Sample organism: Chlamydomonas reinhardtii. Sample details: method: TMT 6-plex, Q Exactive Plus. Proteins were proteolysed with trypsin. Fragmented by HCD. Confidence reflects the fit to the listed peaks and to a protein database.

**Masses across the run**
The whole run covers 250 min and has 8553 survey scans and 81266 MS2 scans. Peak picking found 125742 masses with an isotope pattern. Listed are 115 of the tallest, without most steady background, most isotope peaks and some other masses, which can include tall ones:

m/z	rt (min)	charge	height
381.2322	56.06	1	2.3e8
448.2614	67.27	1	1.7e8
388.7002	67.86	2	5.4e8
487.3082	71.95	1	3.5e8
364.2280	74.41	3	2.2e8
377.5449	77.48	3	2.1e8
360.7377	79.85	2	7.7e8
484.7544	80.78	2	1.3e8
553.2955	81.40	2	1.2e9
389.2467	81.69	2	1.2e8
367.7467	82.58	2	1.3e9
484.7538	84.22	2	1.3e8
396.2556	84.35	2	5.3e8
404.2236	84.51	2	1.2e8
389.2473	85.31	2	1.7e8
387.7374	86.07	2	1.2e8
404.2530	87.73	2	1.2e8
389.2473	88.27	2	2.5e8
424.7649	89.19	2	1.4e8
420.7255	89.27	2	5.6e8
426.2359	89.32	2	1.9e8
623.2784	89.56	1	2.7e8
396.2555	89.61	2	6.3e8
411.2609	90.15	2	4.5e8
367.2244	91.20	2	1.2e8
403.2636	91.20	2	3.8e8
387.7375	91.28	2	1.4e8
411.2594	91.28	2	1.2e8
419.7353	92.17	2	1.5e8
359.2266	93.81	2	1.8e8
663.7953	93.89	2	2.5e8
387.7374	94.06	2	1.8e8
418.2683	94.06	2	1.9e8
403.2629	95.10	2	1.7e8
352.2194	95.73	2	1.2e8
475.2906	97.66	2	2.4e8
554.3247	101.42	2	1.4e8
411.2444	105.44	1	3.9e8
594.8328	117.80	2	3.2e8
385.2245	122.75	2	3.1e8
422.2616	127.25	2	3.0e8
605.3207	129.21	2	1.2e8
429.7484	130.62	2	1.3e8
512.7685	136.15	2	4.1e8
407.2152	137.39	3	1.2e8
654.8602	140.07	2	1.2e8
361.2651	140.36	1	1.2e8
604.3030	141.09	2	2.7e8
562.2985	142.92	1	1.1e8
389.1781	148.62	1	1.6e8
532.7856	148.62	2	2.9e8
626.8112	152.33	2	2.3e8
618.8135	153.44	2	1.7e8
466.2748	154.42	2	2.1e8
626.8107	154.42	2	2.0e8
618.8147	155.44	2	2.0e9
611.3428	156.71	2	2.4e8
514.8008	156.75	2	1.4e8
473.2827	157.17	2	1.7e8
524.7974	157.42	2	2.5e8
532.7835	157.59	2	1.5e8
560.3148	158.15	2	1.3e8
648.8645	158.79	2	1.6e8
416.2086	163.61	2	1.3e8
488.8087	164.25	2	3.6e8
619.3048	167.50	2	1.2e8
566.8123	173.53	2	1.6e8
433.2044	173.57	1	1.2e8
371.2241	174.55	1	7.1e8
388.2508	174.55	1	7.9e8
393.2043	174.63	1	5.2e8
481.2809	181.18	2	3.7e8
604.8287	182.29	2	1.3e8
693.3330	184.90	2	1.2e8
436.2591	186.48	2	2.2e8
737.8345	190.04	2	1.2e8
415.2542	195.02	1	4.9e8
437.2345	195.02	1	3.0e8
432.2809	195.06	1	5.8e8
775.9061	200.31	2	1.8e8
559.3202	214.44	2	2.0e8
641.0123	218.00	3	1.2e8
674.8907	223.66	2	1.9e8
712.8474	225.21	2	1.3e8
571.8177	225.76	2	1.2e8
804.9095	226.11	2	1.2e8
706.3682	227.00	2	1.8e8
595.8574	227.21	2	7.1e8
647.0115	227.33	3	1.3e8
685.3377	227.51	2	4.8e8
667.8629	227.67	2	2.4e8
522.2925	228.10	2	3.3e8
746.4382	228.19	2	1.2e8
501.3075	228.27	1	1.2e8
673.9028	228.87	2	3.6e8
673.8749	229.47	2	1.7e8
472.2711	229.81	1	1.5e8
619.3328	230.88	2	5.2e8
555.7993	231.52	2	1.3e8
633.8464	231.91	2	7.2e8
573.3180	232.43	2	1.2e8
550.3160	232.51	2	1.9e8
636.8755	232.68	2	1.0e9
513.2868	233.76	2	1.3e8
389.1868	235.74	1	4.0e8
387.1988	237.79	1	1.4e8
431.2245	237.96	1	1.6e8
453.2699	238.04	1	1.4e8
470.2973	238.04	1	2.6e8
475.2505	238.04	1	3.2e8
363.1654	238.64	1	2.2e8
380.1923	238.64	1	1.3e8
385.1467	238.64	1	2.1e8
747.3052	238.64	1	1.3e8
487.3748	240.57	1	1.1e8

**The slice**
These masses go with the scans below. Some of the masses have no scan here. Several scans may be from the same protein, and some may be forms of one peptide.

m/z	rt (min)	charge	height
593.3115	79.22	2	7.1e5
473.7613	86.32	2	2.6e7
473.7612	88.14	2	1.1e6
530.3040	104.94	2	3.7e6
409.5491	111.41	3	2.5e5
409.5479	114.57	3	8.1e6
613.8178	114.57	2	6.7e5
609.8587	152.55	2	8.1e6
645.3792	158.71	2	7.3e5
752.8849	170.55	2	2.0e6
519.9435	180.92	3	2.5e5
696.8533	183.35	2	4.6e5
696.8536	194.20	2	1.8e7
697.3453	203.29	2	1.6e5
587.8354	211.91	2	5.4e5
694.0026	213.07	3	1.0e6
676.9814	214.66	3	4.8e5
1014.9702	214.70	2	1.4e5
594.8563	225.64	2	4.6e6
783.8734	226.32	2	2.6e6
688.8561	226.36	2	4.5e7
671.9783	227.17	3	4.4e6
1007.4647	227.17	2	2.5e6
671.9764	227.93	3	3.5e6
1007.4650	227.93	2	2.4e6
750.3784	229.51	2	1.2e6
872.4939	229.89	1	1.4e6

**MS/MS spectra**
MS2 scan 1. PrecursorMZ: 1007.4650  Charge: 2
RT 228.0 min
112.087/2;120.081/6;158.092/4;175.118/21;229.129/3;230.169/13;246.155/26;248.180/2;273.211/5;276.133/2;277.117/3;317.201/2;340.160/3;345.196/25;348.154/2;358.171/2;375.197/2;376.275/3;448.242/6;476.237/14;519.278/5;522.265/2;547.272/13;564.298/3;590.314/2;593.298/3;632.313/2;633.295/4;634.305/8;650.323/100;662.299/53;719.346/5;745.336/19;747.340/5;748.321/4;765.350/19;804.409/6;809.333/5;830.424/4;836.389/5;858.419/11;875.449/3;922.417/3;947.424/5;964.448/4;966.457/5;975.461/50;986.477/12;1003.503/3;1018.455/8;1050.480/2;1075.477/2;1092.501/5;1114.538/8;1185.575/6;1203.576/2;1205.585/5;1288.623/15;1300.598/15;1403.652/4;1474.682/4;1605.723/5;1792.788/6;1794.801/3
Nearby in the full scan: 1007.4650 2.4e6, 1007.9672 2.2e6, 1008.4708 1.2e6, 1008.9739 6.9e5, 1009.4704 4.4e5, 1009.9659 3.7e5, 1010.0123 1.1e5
Assigned peaks:
175.118	y1
246.155	y2
375.197	y3
522.265	y4
593.298	y5
650.323	y6
765.350	y7
836.389	y8
964.448	y9
1092.501	y10
1205.585	y11
345.196	b1
476.237	b2
547.272	b3
662.299	b4
809.333	b5
922.417	b6
1050.480	b7
158.092	y1-NH3
229.129	y2-NH3
358.171	y3-NH3
632.313	y6-H2O
633.295	y6-NH3
747.340	y7-H2O
748.321	y7-NH3
947.424	y9-NH3
1075.477	y10-NH3
1288.623	y12-CH4SO
1403.652	y13-CH4SO
1474.682	y14-CH4SO
1605.723	y15-CH4SO
745.336	b5-CH4SO
858.419	b6-CH4SO
986.477	b7-CH4SO
1114.538	b8-CH4SO
1185.575	b9-CH4SO
1300.598	b10-CH4SO
317.201	a1
448.242	a2
519.278	a3
634.305	a4
975.461	prec-CH4SO++
276.133	internal-GAF
277.117	internal-FE
348.154	internal-AFE
112.087	immonium R-NH3
120.081	immonium F
230.169	tag ion
Candidates: {"(tmt)-DMADM(ox)IQQAN(deam)GAFEAR": "99%"}
Source protein: Outer dynein arm protein 1 (ODA1, A8JF70)

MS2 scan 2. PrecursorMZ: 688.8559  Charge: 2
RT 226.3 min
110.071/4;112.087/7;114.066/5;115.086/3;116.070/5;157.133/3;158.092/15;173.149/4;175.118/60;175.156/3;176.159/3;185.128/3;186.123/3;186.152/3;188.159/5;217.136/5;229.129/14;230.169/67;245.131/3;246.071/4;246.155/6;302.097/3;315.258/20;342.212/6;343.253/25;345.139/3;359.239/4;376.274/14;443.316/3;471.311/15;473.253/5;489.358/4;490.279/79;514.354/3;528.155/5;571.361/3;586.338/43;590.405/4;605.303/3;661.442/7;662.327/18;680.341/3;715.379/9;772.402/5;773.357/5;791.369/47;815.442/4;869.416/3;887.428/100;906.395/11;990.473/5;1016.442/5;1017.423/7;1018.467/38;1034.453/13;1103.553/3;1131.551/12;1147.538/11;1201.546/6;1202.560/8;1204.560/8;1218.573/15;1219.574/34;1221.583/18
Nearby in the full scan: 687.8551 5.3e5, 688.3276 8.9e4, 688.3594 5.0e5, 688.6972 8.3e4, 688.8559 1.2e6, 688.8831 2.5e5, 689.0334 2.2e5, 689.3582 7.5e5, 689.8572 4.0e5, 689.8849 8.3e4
Assigned peaks:
175.118	y1
246.155	y2
359.239	y3
490.279	y4
605.303	y5
662.327	y6
791.369	y7
906.395	y8
1034.453	y9
343.253	b1
471.311	b2
586.338	b3
715.379	b4
772.402	b5
887.428	b6
1018.467	b7
1131.551	b8
158.092	y1-NH3
229.129	y2-NH3
342.212	y3-NH3
473.253	y4-NH3
773.357	y7-H2O
1016.442	y9-H2O
1017.423	y9-NH3
869.416	b6-H2O
315.258	a1
443.316	a2
990.473	a7
1103.553	a8
680.341	prec-NH3++
157.133	internal-LA-CO
185.128	internal-LA
217.136	internal-ML-CO
245.131	internal-ML
302.097	internal-DEG
112.087	immonium R-NH3
230.169	tag ion
Candidates: {"(tmt)-LQDEGDMLAR": "99%"}
Source protein: Outer dynein arm protein 1 (ODA1, A8JF70)

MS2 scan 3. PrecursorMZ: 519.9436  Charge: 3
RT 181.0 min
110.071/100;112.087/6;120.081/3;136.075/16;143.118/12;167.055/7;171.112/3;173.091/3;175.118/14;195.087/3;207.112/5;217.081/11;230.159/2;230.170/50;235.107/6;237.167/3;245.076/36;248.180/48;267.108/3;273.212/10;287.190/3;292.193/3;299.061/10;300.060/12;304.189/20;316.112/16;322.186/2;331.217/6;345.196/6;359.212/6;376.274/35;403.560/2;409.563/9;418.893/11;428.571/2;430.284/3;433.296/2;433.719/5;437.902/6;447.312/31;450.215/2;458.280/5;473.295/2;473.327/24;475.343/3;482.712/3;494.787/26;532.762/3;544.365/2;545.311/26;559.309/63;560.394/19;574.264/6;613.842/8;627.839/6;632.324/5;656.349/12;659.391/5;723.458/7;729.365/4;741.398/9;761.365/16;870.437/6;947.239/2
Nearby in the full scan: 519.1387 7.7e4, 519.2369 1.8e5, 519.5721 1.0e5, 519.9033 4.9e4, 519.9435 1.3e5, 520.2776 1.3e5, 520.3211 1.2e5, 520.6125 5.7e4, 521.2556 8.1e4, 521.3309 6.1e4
Assigned peaks:
376.274	y1
473.327	y2
237.167	y2++
659.391	y4
345.196	b1
632.324	b3
761.365	b4
110.071	immonium H
230.170	tag ion
Candidates: {"(tmt)-DWTEHGEPK(tmt) selected as M+1": "65%", "another sequence or form": "35%"}
Source protein: Dynein-1-alpha heavy chain, flagellar inner arm I1 complex (DHC1, Q9SMH3), if the peptide is right

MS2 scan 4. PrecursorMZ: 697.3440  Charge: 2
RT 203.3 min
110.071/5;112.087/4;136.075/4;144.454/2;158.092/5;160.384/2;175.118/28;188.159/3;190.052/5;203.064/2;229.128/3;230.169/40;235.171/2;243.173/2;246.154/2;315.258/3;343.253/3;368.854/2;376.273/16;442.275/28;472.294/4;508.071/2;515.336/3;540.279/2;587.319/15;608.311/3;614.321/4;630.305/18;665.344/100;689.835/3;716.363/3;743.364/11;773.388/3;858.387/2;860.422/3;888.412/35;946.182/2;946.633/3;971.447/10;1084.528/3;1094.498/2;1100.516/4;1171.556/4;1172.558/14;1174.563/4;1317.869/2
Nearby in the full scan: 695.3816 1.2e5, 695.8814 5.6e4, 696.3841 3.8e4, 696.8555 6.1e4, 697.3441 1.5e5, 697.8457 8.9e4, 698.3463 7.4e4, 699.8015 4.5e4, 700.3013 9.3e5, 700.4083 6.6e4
Relative to scan 2, this peptide measures about 16.98 Da heavier. Shared peaks include scan 2's b1, y1 and y2.
Assigned peaks:
175.118	y1
246.154	y2
343.253	b1
472.294	b2
587.319	b3
716.363	b4
773.388	b5
888.412	b6
158.092	y1-NH3
229.128	y2-NH3
442.275	y4-CH4SO
614.321	y6-CH4SO
743.364	y7-CH4SO
858.387	y8-CH4SO
971.447	b7-CH4SO
1084.528	b8-CH4SO
315.258	a1
860.422	a6
665.344	prec-CH4SO++
112.087	immonium R-NH3
230.169	tag ion
Candidates: {"(tmt)-LQ(deam)DEGDM(ox)LAR": "99%"}
Source protein: Outer dynein arm protein 1 (ODA1, A8JF70)

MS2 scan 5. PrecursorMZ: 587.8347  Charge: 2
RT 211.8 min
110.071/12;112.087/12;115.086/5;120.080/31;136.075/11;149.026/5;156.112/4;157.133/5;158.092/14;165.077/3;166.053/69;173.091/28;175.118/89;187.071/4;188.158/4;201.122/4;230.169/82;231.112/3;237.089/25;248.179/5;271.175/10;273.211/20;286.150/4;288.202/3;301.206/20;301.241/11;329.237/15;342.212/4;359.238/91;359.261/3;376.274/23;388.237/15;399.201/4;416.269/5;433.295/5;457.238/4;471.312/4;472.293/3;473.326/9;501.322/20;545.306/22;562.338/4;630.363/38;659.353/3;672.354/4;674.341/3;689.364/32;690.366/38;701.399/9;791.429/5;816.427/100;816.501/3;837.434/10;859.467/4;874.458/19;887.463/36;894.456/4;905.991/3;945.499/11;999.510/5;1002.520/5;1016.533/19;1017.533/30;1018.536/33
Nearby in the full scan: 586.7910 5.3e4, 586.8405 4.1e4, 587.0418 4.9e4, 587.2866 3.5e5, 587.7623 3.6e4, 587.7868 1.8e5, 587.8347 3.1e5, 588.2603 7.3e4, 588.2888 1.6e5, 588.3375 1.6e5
Assigned peaks:
175.118	y1
288.202	y2
359.238	y3
545.306	y5
674.341	y6
874.458	y8
301.206	b1
388.237	b2
501.322	b3
630.363	b4
701.399	b5
816.427	b6
887.463	b7
158.092	y1-NH3
271.175	y2-NH3
342.212	y3-NH3
457.238	y4-NH3
273.211	a1
473.326	a3
859.467	a7
187.071	internal-AD
201.122	internal-SL
112.087	immonium R-NH3
230.169	tag ion
Candidates: {"(tmt)-ASLEADALR": "99%"}
Source protein: Uncharacterized protein (CHLRE_01g003532v5, A0A2K3E4V6)

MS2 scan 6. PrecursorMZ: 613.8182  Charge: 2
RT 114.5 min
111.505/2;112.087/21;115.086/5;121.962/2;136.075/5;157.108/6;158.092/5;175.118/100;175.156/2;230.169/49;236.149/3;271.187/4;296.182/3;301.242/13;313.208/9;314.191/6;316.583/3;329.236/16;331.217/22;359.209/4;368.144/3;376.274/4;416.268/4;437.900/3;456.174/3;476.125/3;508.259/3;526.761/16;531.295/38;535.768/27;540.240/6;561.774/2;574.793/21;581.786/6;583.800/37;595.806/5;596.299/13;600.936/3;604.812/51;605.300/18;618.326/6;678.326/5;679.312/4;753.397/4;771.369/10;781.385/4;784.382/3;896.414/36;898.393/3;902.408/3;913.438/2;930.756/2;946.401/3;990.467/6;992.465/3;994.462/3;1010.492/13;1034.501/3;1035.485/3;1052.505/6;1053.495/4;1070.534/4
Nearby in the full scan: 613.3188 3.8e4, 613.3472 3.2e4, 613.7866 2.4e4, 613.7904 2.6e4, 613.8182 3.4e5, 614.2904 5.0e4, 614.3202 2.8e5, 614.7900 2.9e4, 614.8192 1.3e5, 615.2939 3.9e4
Assigned peaks:
175.118	y1
331.217	y2
898.393	y7
329.236	b1
416.268	b2
531.295	b3
618.326	b4
781.385	b5
896.414	b6
1052.505	b7
526.761	b7++
157.108	y1-H2O
158.092	y1-NH3
313.208	y2-H2O
314.191	y2-NH3
678.326	y5-H2O
679.312	y5-NH3
1034.501	b7-H2O
1035.485	b7-NH3
301.242	a1
753.397	a5
604.812	prec-H2O++
605.300	prec-NH3++
112.087	immonium R-NH3
136.075	immonium Y
230.169	tag ion
Candidates: {"(tmt)-VSDSYDRR": "99%"}
Source protein: Dynein-1-alpha heavy chain, flagellar inner arm I1 complex (DHC1, Q9SMH3)

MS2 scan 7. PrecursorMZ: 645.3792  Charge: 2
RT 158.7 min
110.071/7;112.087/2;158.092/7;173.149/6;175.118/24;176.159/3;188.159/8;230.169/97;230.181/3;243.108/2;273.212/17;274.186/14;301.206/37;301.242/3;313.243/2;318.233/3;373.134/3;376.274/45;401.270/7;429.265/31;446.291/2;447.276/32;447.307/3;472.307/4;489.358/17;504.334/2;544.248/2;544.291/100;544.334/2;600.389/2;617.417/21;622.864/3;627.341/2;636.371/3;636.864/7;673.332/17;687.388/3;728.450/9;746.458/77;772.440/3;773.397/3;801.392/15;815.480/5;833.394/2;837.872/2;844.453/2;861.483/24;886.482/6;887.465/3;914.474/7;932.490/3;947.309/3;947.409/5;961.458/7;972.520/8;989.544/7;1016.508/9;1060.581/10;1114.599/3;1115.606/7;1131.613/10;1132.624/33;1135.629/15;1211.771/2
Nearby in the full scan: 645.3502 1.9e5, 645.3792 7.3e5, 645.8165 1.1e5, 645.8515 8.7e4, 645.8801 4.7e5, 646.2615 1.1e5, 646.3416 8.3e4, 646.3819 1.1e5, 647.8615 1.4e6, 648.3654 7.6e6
Assigned peaks:
376.274	y1
489.358	y2
617.417	y3
746.458	y4
861.483	y5
989.544	y6
301.206	b1
429.265	b2
544.291	b3
673.332	b4
801.392	b5
914.474	b6
600.389	y3-NH3
728.450	y4-H2O
844.453	y5-NH3
972.520	y6-NH3
273.212	a1
401.270	a2
773.397	a5
886.482	a6
636.371	prec-H2O++
636.864	prec-NH3++
373.134	internal-QN(deam)E
230.169	tag ion
Candidates: {"(tmt)-AQN(deam)EQLK(tmt)": "99%"}
Source protein: Outer dynein arm protein 1 (ODA1, A8JF70)

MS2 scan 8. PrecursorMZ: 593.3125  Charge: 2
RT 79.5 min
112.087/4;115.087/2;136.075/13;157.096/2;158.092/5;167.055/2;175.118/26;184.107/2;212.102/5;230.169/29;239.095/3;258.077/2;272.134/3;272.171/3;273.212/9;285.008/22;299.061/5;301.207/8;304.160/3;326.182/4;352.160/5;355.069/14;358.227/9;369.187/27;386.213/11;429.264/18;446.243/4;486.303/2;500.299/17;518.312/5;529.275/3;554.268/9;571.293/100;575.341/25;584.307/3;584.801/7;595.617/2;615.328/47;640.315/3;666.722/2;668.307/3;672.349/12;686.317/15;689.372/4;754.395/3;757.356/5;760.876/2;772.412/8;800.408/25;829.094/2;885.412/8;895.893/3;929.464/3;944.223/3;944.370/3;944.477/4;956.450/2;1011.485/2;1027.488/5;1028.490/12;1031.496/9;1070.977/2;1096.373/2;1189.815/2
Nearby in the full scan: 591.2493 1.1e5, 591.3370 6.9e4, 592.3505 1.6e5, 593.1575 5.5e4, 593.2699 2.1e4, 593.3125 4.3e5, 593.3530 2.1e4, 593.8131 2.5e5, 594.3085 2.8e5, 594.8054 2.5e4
Assigned peaks:
175.118	y1
386.213	y3
571.293	y5
686.317	y6
757.356	y7
885.412	y9
301.207	b1
358.227	b2
429.264	b3
500.299	b4
615.328	b5
672.349	b6
800.408	b7
158.092	y1-NH3
272.134	y2-NH3
369.187	y3-NH3
554.268	y5-NH3
273.212	a1
772.412	a7
584.307	prec-H2O++
584.801	prec-NH3++
184.107	internal-PN-CO
212.102	internal-PN
112.087	immonium R-NH3
230.169	tag ion
Candidates: {"(tmt)-AGAAN(deam)GQPNR": "99%"}
Source protein: Uncharacterized protein (CHLRE_01g003532v5, A0A2K3E4V6)

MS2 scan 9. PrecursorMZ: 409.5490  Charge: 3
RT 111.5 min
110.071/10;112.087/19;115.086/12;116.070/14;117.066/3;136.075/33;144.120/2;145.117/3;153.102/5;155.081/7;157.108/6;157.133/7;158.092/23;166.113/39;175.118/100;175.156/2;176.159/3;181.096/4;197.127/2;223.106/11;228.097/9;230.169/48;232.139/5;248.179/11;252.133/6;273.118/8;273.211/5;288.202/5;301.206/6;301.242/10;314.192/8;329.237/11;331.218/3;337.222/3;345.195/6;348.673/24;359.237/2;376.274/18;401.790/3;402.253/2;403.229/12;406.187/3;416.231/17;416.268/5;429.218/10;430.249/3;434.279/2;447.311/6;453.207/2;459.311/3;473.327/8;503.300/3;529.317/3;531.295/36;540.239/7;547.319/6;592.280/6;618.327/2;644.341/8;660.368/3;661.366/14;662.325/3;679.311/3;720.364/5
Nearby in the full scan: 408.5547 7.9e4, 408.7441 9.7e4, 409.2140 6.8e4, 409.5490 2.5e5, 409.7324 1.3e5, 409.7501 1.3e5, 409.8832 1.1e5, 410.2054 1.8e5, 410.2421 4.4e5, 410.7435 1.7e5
The same neutral mass as scan 6, in a different charge state, but 3 min earlier. The peaks in common include scan 6's b1, b2, b3, b4, y1 and y2.
Assigned peaks:
175.118	y1
331.218	y2
166.113	y2++
348.673	y5++
406.187	y6++
329.237	b1
416.268	b2
531.295	b3
618.327	b4
157.108	y1-H2O
158.092	y1-NH3
314.192	y2-NH3
429.218	y3-NH3
592.280	y4-NH3
679.311	y5-NH3
301.242	a1
503.300	a3
112.087	immonium R-NH3
136.075	immonium Y
230.169	tag ion
Candidates: {"(tmt)-VSDSYDRR": "98%"}
Source protein: Dynein-1-alpha heavy chain, flagellar inner arm I1 complex (DHC1, Q9SMH3)

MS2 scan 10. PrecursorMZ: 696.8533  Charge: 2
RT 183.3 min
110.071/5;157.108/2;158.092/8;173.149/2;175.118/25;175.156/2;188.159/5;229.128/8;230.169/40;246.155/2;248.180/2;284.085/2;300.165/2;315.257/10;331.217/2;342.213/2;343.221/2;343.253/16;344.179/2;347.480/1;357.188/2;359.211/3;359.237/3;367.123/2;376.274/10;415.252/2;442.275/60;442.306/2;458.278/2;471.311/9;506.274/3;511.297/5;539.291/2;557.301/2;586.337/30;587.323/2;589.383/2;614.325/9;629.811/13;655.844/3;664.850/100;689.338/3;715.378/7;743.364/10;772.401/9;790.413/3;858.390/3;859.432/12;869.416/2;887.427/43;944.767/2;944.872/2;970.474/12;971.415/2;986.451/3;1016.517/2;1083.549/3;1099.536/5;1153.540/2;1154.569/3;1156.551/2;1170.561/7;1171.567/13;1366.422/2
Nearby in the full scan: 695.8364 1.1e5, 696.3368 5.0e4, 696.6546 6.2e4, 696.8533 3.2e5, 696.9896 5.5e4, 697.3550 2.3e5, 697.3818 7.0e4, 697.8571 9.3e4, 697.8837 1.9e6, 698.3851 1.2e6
Relative to scan 4, this peptide measures about 0.98 Da lighter. Recurring here: scan 4's b1, y1 and y2. Moved by the same mass: that scan's b2 to 471.311, b3 to 586.337, b4 to 715.378, b5 to 772.401, b6 to 887.427.
Assigned peaks:
175.118	y1
246.155	y2
359.237	y3
506.274	y4
343.253	b1
471.311	b2
586.337	b3
715.378	b4
772.401	b5
887.427	b6
157.108	y1-H2O
158.092	y1-NH3
229.128	y2-NH3
342.213	y3-NH3
442.275	y4-CH4SO
557.301	y5-CH4SO
614.325	y6-CH4SO
743.364	y7-CH4SO
858.390	y8-CH4SO
986.451	y9-CH4SO
869.416	b6-H2O
1083.549	b8-CH4SO
315.257	a1
859.432	a6
664.850	prec-CH4SO++
230.169	tag ion
Candidates: {"(tmt)-LQDEGDM(ox)LAR": "99%"}
Source protein: Outer dynein arm protein 1 (ODA1, A8JF70)

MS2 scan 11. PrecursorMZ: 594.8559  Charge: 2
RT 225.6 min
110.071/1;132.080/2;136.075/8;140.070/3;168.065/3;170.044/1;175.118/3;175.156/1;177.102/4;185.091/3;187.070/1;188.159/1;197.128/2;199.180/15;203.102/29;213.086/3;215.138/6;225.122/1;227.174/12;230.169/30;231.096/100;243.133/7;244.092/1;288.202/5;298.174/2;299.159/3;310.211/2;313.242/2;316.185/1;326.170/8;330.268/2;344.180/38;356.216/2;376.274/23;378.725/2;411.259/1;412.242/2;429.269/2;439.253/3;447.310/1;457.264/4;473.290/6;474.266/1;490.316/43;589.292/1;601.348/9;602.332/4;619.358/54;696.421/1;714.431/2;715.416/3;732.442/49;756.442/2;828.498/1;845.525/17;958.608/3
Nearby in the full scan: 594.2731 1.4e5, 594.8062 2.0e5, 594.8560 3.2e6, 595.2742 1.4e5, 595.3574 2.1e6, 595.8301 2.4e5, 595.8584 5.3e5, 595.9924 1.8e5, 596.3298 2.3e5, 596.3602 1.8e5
Assigned peaks:
376.274	y1
490.316	y2
619.358	y3
732.442	y4
845.525	y5
958.608	y6
231.096	b2
344.180	b3
457.264	b4
473.290	y2-NH3
601.348	y3-H2O
602.332	y3-NH3
714.431	y4-H2O
715.416	y4-NH3
828.498	y5-NH3
213.086	b2-H2O
326.170	b3-H2O
439.253	b4-H2O
203.102	a2
316.185	a3
429.269	a4
199.180	internal-LL-CO
215.138	internal-EL-CO
225.122	internal-EL-H2O
227.174	internal-LL
243.133	internal-EL
244.092	internal-EN
356.216	internal-ELL
230.169	tag ion
Candidates: {"TELLLENK(tmt)": "99%"}
Source protein: Outer dynein arm protein 1 (ODA1, A8JF70)

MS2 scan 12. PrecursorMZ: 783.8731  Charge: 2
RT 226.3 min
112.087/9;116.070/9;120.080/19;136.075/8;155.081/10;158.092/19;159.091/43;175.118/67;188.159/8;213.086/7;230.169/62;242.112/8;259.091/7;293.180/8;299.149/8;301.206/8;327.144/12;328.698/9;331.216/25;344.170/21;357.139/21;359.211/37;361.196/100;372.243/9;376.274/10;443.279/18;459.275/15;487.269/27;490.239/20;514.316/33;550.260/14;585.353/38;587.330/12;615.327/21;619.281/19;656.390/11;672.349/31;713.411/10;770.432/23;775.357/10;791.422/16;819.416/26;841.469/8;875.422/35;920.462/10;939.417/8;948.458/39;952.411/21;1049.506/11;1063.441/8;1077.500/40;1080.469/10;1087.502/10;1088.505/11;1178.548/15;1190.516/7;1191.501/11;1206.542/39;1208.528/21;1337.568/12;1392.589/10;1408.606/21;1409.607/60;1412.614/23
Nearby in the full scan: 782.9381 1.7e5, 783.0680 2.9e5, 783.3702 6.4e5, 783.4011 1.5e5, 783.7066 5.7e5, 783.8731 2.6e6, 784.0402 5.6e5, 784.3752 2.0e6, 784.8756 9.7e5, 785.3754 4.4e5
Assigned peaks:
175.118	y1
361.196	y2
490.239	y3
619.281	y4
952.411	y7
1080.469	y8
1208.528	y9
359.211	b1
487.269	b2
615.327	b3
672.349	b4
819.416	b5
948.458	b6
1077.500	b7
1206.542	b8
158.092	y1-NH3
344.170	y2-NH3
1063.441	y8-NH3
1190.516	y9-H2O
1191.501	y9-NH3
331.216	a1
459.275	a2
587.330	a3
791.422	a5
920.462	a6
1049.506	a7
1178.548	a8
775.357	prec-NH3++
259.091	internal-EE
112.087	immonium R-NH3
120.080	immonium F
159.091	immonium W
230.169	tag ion
Candidates: {"(tmt)-EQQGFEEEWR": "99%"}
Source protein: Outer dynein arm protein 1 (ODA1, A8JF70)

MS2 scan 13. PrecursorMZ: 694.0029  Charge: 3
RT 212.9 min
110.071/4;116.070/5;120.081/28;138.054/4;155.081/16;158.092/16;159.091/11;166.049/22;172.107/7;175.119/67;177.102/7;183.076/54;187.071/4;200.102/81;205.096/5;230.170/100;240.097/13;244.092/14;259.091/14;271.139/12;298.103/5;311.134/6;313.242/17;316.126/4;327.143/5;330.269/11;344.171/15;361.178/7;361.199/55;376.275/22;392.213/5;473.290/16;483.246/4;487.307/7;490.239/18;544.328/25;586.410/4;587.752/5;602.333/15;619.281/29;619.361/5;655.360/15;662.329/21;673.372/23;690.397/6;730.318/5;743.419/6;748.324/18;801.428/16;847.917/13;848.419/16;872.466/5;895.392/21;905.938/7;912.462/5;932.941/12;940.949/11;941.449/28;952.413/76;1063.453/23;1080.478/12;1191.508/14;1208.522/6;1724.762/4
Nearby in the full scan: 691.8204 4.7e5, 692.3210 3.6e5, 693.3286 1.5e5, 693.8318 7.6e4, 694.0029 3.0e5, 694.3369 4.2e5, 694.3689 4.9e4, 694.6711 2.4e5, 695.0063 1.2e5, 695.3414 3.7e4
Against scan 12, the neutral mass is about 513.26 Da heavier. Recurring here: that scan's y1, y2, y3, y4, y7, y8 and y9. Shifted by that mass: scan 12's b1 to 872.466 (b6 here).
Assigned peaks:
175.119	y1
361.199	y2
490.239	y3
619.281	y4
748.324	y5
895.392	y6
952.413	y7
1080.478	y8
1208.522	y9
847.917	y11++
940.949	y13++
200.102	b2
271.139	b3
743.419	b5
872.466	b6
158.092	y1-NH3
344.171	y2-NH3
730.318	y5-H2O
1063.453	y8-NH3
1191.508	y9-NH3
183.076	b2-NH3
172.107	a2
177.102	internal-GF-CO
187.071	internal-AD
205.096	internal-GF
259.091	internal-EE
316.126	internal-EW
473.290	internal-DK(tmt)
487.307	internal-K(tmt)E
544.328	internal-ADK(tmt)
602.333	internal-DK(tmt)E
673.372	internal-ADK(tmt)E
120.081	immonium F
159.091	immonium W
230.170	tag ion
848.419	y11++ isotope
Candidates: {"AQADK(tmt)EQQGFEEEWR": "99%"}
Source protein: Outer dynein arm protein 1 (ODA1, A8JF70)

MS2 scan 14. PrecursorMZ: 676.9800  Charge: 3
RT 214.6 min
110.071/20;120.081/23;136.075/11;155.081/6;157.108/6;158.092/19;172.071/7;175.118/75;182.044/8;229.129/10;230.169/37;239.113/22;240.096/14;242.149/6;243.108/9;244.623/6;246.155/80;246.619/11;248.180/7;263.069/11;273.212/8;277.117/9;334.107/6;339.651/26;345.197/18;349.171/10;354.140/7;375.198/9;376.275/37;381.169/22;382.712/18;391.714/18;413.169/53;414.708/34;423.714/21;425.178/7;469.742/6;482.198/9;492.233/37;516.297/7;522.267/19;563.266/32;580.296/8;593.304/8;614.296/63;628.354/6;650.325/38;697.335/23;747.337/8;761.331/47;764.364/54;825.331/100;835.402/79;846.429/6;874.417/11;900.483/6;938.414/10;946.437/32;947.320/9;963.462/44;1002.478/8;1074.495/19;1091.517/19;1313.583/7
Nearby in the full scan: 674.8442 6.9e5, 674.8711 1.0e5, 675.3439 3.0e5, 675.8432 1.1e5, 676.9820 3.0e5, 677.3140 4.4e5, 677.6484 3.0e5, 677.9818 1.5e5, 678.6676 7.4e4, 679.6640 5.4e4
Compared with scan 1, this peptide measures about 15.00 Da heavier. Shared peaks include scan 1's b1, y1, y2, y3, y4, y5 and y6.
Assigned peaks:
175.118	y1
246.155	y2
375.198	y3
522.267	y4
593.304	y5
650.325	y6
764.364	y7
835.402	y8
963.462	y9
1091.517	y10
345.197	b1
492.233	b2
563.266	b3
825.331	b5
938.414	b6
157.108	y1-H2O
158.092	y1-NH3
229.129	y2-NH3
747.337	y7-NH3
946.437	y9-NH3
1074.495	y10-NH3
614.296	b4-CH4SO
761.331	b5-CH4SO
874.417	b6-CH4SO
1002.478	b7-CH4SO
172.071	internal-NG
242.149	internal-IQ
243.108	internal-ANG
263.069	internal-DM(ox)
277.117	internal-FE
334.107	internal-M(ox)AD
120.081	immonium F
230.169	tag ion
Candidates: {"(tmt)-DM(ox)ADM(ox)IQQANGAFEAR": "99%"}
Source protein: Outer dynein arm protein 1 (ODA1, A8JF70)

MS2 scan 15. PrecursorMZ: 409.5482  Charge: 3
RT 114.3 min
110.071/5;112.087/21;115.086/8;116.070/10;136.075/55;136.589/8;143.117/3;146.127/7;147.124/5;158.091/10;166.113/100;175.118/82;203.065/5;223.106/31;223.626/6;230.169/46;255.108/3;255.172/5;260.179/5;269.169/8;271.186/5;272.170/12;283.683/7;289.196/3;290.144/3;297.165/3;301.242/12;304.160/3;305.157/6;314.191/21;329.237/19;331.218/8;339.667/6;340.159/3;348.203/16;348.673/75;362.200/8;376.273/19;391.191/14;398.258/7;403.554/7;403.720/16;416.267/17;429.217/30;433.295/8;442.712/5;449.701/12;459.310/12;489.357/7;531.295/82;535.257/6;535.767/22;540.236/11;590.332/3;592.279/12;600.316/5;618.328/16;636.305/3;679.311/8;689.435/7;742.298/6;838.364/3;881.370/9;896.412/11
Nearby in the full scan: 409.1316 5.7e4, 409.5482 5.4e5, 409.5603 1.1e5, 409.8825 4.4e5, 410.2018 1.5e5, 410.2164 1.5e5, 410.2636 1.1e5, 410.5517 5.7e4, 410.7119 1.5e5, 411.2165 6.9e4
The same neutral mass as scan 6, in a different charge state and at about the same time. Shared peaks include scan 6's b1, b2, b3, b4, b6, y1 and y2.
Assigned peaks:
175.118	y1
331.218	y2
166.113	y2++
223.626	y3++
305.157	y4++
348.673	y5++
449.701	y7++
329.237	b1
416.267	b2
531.295	b3
618.328	b4
896.412	b6
158.091	y1-NH3
314.191	y2-NH3
429.217	y3-NH3
592.279	y4-NH3
679.311	y5-NH3
339.667	y5-H2O++
340.159	y5-NH3++
881.370	y7-NH3
398.258	b2-H2O
600.316	b4-H2O
301.242	a1
590.332	a4
203.065	internal-SD
112.087	immonium R-NH3
136.075	immonium Y
230.169	tag ion
Candidates: {"(tmt)-VSDSYDRR": "99%"}
Source protein: Dynein-1-alpha heavy chain, flagellar inner arm I1 complex (DHC1, Q9SMH3)

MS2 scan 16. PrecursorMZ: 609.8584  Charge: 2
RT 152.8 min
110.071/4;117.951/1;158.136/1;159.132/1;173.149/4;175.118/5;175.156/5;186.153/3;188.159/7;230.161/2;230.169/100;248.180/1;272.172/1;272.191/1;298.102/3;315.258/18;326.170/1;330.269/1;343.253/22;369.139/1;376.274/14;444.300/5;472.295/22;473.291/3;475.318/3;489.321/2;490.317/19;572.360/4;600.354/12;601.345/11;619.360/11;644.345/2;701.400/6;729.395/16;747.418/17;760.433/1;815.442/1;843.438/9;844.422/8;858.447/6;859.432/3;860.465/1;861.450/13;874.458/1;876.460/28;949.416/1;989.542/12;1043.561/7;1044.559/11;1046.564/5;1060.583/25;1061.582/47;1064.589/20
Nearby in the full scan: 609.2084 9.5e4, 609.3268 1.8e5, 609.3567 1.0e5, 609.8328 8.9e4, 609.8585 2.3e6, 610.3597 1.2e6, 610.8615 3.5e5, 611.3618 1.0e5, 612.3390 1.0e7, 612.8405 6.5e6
Assigned peaks: no ion series assigned
Candidates: no confident match

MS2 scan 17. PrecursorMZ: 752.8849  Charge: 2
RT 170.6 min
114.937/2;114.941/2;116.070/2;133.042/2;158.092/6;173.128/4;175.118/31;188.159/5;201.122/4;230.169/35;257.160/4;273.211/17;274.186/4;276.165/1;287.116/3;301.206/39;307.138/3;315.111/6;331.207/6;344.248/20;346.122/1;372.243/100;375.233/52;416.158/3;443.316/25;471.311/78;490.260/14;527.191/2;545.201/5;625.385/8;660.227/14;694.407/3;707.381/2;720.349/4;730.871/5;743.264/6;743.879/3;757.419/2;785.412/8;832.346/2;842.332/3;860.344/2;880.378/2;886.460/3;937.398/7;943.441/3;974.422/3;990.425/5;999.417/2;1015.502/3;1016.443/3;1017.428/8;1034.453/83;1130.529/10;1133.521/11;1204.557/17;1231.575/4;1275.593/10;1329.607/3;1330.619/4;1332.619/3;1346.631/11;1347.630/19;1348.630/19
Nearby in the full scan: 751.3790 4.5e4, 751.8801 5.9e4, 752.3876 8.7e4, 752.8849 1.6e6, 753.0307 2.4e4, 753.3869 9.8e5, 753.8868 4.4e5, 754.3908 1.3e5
Assigned peaks:
175.118	y1
274.186	y2
375.233	y3
490.260	y4
720.349	y6
880.378	y7
937.398	y8
1034.453	y9
1133.521	y10
1204.557	y11
301.206	b1
372.243	b2
471.311	b3
625.385	b5
785.412	b6
886.460	b7
1015.502	b8
1130.529	b9
1231.575	b10
158.092	y1-NH3
257.160	y2-NH3
1016.443	y9-H2O
1017.428	y9-NH3
273.211	a1
344.248	a2
443.316	a3
757.419	a6
743.879	prec-H2O++
173.128	internal-TV-CO
201.122	internal-TV
315.111	internal-PGC(cam)
346.122	internal-TED
416.158	internal-PGC(cam)T
545.201	internal-PGC(cam)TE
660.227	internal-PGC(cam)TED
133.042	immonium C(cam)
230.169	tag ion
Candidates: {"(tmt)-AAVPGC(cam)TEDTVR": "99%"}
Source protein: Uncharacterized protein (CHLRE_01g003532v5, A0A2K3E4V6)

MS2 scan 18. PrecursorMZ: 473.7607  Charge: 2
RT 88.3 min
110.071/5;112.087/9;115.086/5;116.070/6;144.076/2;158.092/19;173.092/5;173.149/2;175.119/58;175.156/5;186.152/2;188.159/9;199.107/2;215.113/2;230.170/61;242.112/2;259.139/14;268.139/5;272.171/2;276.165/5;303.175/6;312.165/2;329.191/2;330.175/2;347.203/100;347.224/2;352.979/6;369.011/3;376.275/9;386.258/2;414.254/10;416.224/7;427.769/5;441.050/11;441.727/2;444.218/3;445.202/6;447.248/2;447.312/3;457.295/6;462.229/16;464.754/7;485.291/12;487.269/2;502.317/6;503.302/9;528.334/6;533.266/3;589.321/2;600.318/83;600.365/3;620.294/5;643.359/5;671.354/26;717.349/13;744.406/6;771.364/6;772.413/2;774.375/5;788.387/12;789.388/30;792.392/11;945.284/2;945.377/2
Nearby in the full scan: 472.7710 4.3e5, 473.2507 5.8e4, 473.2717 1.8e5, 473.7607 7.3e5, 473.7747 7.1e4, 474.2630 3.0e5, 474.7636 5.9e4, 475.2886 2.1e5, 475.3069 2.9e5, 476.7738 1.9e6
Assigned peaks:
175.119	y1
276.165	y2
347.203	y3
462.229	y4
533.266	y5
620.294	y6
414.254	b2
485.291	b3
600.318	b4
671.354	b5
158.092	y1-NH3
259.139	y2-NH3
329.191	y3-H2O
330.175	y3-NH3
444.218	y4-H2O
445.202	y4-NH3
386.258	a2
457.295	a3
643.359	a5
464.754	prec-H2O++
173.092	internal-AT
112.087	immonium R-NH3
230.170	tag ion
Candidates: {"(tmt)-PSADATR": "99%"}
Source protein: Outer dynein arm protein 1 (ODA1, A8JF70)

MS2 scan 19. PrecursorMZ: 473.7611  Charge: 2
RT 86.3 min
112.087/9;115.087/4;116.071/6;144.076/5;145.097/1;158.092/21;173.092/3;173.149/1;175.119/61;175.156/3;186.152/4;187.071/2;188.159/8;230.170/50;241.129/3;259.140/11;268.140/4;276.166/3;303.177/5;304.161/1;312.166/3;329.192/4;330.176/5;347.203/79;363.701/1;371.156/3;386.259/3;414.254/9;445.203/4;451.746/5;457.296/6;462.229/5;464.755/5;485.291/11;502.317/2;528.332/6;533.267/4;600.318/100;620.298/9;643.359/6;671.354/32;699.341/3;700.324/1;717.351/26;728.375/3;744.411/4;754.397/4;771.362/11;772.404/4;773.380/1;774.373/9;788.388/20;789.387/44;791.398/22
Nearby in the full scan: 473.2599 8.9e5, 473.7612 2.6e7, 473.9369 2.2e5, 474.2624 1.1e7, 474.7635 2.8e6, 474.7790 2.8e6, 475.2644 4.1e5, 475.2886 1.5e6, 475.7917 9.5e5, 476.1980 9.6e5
The same precursor as scan 18, but 2 min earlier. Recurring here: that scan's b4, b5, y1, y2, y3, y4, y5 and y6.
Assigned peaks:
175.119	y1
276.166	y2
347.203	y3
462.229	y4
533.267	y5
620.298	y6
414.254	b2
485.291	b3
600.318	b4
671.354	b5
772.404	b6
158.092	y1-NH3
259.140	y2-NH3
329.192	y3-H2O
330.176	y3-NH3
445.203	y4-NH3
754.397	b6-H2O
386.259	a2
457.296	a3
643.359	a5
744.411	a6
464.755	prec-H2O++
145.097	internal-AT-CO
173.092	internal-AT
187.071	internal-AD
112.087	immonium R-NH3
230.170	tag ion
Candidates: {"(tmt)-PSADATR": "99%"}
Source protein: Outer dynein arm protein 1 (ODA1, A8JF70)

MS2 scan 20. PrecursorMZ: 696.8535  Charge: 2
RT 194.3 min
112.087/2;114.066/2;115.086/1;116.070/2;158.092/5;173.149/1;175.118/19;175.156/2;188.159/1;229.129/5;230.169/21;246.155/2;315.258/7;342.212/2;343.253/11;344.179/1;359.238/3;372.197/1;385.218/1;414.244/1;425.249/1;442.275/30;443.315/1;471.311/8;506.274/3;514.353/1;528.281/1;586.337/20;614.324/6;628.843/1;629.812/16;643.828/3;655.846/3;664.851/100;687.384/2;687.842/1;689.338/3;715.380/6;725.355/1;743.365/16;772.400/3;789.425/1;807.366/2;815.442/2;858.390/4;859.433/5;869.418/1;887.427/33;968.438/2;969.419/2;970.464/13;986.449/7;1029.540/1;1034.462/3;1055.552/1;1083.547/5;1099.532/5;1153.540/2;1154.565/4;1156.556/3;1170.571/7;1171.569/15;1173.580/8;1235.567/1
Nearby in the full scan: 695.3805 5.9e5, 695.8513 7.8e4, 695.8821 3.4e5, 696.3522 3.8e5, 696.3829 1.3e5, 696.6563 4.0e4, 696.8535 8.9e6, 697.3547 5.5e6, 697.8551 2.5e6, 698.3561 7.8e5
Same precursor as scan 10, but 11 min later. Recurring here: that scan's b3, b4, b5, b6, y1, y2, y3 and y4.
Assigned peaks:
175.118	y1
246.155	y2
359.238	y3
506.274	y4
807.366	y7
343.253	b1
471.311	b2
586.337	b3
715.380	b4
772.400	b5
887.427	b6
1034.462	b7
158.092	y1-NH3
229.129	y2-NH3
342.212	y3-NH3
442.275	y4-CH4SO
614.324	y6-CH4SO
743.365	y7-CH4SO
858.390	y8-CH4SO
986.449	y9-CH4SO
869.418	b6-H2O
970.464	b7-CH4SO
1083.547	b8-CH4SO
315.258	a1
443.315	a2
687.384	a4
859.433	a6
664.851	prec-CH4SO++
687.842	prec-H2O++
112.087	immonium R-NH3
230.169	tag ion
Candidates: {"(tmt)-LQDEGDM(ox)LAR": "99%"}
Source protein: Outer dynein arm protein 1 (ODA1, A8JF70)

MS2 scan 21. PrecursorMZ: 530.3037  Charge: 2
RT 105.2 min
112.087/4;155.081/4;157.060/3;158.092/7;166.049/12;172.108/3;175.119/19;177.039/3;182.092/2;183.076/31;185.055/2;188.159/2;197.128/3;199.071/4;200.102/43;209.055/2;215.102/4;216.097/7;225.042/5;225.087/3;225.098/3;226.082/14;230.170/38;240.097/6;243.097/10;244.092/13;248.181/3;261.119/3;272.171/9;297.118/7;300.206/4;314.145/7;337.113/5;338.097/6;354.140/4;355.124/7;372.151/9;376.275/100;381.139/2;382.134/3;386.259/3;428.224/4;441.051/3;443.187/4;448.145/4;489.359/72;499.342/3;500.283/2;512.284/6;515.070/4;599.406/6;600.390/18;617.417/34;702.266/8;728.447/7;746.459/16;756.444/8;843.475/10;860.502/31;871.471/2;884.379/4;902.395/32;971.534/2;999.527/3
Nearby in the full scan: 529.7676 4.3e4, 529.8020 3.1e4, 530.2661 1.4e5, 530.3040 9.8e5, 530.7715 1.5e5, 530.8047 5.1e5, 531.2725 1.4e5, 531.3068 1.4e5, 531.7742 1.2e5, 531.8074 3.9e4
Compared with scan 7, the neutral mass is about 230.15 Da lighter. Recurring here: scan 7's y1, y2, y3 and y4. Moved by the same mass: that scan's b3 to 314.145, b4 to 443.187.
Assigned peaks:
376.275	y1
489.359	y2
617.417	y3
746.459	y4
860.502	y5
200.102	b2
314.145	b3
443.187	b4
599.406	y3-H2O
600.390	y3-NH3
728.447	y4-H2O
843.475	y5-NH3
971.534	y6-NH3
182.092	b2-H2O
183.076	b2-NH3
297.118	b3-NH3
172.108	a2
216.097	internal-NE-CO
226.082	internal-NE-H2O
244.092	internal-NE
354.140	internal-QNE-H2O
372.151	internal-QNE
230.170	tag ion
Candidates: {"AQNEQLK(tmt)": "99%"}
Source protein: Outer dynein arm protein 1 (ODA1, A8JF70)

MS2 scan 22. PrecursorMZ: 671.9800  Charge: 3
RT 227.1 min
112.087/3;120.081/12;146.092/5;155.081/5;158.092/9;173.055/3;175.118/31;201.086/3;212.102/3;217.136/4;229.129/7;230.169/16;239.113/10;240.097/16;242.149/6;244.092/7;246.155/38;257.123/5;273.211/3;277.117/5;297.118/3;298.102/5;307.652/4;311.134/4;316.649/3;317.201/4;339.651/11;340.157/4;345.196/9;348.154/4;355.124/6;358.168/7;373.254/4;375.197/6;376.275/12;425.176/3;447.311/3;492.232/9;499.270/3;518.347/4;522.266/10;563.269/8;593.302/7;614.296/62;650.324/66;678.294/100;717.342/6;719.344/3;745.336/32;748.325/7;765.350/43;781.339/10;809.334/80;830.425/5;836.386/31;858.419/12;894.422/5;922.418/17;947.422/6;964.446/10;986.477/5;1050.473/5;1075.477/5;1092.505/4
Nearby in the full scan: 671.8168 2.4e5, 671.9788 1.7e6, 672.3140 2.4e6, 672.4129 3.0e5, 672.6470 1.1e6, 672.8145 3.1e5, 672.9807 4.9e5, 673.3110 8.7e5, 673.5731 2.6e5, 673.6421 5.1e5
Same neutral mass as scan 1, at another charge. A modification may sit on another residue here, which would move the fragments between the two sites. The peaks in common include scan 1's y3, y4, y5, y6, y7, y8, y9 and y10.
Assigned peaks:
175.118	y1
246.155	y2
375.197	y3
522.266	y4
593.302	y5
650.324	y6
765.350	y7
836.386	y8
964.446	y9
1092.505	y10
345.196	b1
492.232	b2
563.269	b3
678.294	b4
809.334	b5
922.418	b6
1050.473	b7
158.092	y1-NH3
229.129	y2-NH3
358.168	y3-NH3
748.325	y7-NH3
947.422	y9-NH3
1075.477	y10-NH3
499.270	b3-CH4SO
614.296	b4-CH4SO
745.336	b5-CH4SO
858.419	b6-CH4SO
986.477	b7-CH4SO
317.201	a1
781.339	a5
894.422	a6
173.055	internal-N(deam)G
201.086	internal-EA
242.149	internal-IQ
244.092	internal-AN(deam)G
257.123	internal-QQ
277.117	internal-FE
348.154	internal-AFE
112.087	immonium R-NH3
120.081	immonium F
230.169	tag ion
Candidates: {"(tmt)-DM(ox)ADMIQQAN(deam)GAFEAR": "99%"}
Source protein: Outer dynein arm protein 1 (ODA1, A8JF70)

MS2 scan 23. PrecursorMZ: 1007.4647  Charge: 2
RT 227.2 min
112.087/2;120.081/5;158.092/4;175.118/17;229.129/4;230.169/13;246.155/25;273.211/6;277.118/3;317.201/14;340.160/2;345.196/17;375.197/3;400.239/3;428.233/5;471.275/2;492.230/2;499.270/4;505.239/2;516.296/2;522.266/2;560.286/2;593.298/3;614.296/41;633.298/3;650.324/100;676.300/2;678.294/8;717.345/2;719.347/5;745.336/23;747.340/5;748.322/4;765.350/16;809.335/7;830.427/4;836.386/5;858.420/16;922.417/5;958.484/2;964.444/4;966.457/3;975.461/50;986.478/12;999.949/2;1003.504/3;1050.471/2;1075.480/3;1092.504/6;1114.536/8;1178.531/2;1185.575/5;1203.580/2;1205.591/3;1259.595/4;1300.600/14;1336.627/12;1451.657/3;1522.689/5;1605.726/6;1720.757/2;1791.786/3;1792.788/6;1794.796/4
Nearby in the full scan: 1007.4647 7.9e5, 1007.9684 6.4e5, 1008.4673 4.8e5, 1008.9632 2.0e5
The same precursor as scan 1. A modification may sit on another residue here, which would move the fragments between the two sites. The peaks in common include that scan's y4, y5, y6, y7, y8, y9, y10 and y11.
Assigned peaks:
175.118	y1
246.155	y2
375.197	y3
522.266	y4
593.298	y5
650.324	y6
765.350	y7
836.386	y8
964.444	y9
1092.504	y10
1205.591	y11
1336.627	y12
1451.657	y13
1522.689	y14
345.196	b1
492.230	b2
678.294	b4
809.335	b5
922.417	b6
1050.471	b7
1178.531	b8
158.092	y1-NH3
229.129	y2-NH3
505.239	y4-NH3
633.298	y6-NH3
747.340	y7-H2O
748.322	y7-NH3
1075.480	y10-NH3
1605.726	y15-CH4SO
428.233	b2-CH4SO
499.270	b3-CH4SO
614.296	b4-CH4SO
745.336	b5-CH4SO
858.420	b6-CH4SO
986.478	b7-CH4SO
1114.536	b8-CH4SO
1185.575	b9-CH4SO
1300.600	b10-CH4SO
317.201	a1
975.461	prec-CH4SO++
277.118	internal-FE
112.087	immonium R-NH3
120.081	immonium F
230.169	tag ion
Candidates: {"(tmt)-DM(ox)ADMIQQAN(deam)GAFEAR": "99%"}
Source protein: Outer dynein arm protein 1 (ODA1, A8JF70)

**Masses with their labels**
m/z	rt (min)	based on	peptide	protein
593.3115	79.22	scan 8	(tmt)-AGAAN(deam)GQPNR	Uncharacterized protein (A0A2K3E4V6)
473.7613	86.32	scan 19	(tmt)-PSADATR	ODA1
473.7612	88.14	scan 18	(tmt)-PSADATR	ODA1
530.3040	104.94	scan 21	AQNEQLK(tmt)	ODA1
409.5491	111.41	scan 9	(tmt)-VSDSYDRR	DHC1
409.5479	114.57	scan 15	(tmt)-VSDSYDRR	DHC1
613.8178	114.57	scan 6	(tmt)-VSDSYDRR	DHC1
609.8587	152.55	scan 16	unknown	-
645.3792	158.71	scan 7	(tmt)-AQN(deam)EQLK(tmt)	ODA1
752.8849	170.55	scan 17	(tmt)-AAVPGC(cam)TEDTVR	Uncharacterized protein (A0A2K3E4V6)
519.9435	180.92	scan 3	(tmt)-DWTEHGEPK(tmt) selected as M+1 (uncertain)	DHC1, if the peptide is right
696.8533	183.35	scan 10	(tmt)-LQDEGDM(ox)LAR	ODA1
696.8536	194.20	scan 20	(tmt)-LQDEGDM(ox)LAR	ODA1
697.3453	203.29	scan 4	(tmt)-LQ(deam)DEGDM(ox)LAR	ODA1
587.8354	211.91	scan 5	(tmt)-ASLEADALR	Uncharacterized protein (A0A2K3E4V6)
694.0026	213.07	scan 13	AQADK(tmt)EQQGFEEEWR	ODA1
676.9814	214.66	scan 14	(tmt)-DM(ox)ADM(ox)IQQANGAFEAR	ODA1
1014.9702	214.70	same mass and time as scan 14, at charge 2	(tmt)-DM(ox)ADM(ox)IQQANGAFEAR	ODA1
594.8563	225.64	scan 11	TELLLENK(tmt)	ODA1
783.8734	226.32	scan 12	(tmt)-EQQGFEEEWR	ODA1
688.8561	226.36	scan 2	(tmt)-LQDEGDMLAR	ODA1
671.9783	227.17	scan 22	(tmt)-DM(ox)ADMIQQAN(deam)GAFEAR	ODA1
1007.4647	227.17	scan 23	(tmt)-DM(ox)ADMIQQAN(deam)GAFEAR	ODA1
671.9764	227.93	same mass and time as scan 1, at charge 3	(tmt)-DMADM(ox)IQQAN(deam)GAFEAR	ODA1
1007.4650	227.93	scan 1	(tmt)-DMADM(ox)IQQAN(deam)GAFEAR	ODA1
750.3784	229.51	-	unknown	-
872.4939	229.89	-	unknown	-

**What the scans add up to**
- Scans 1, 2, 4, 7, 10, 11, 12, 13, 14, 18, 19, 20, 21, 22 and 23: 7 peptides of Outer dynein arm protein 1 (ODA1, A8JF70). These scans cover residues 2-8, 45-59, 76-85, 187-202 and 214-228 of its 552 residues.
- Scans 5, 8 and 17: 3 peptides of Uncharacterized protein (CHLRE_01g003532v5, A0A2K3E4V6). These scans cover residues 756-764, 1322-1333 and 1617-1626 of its 1817 residues.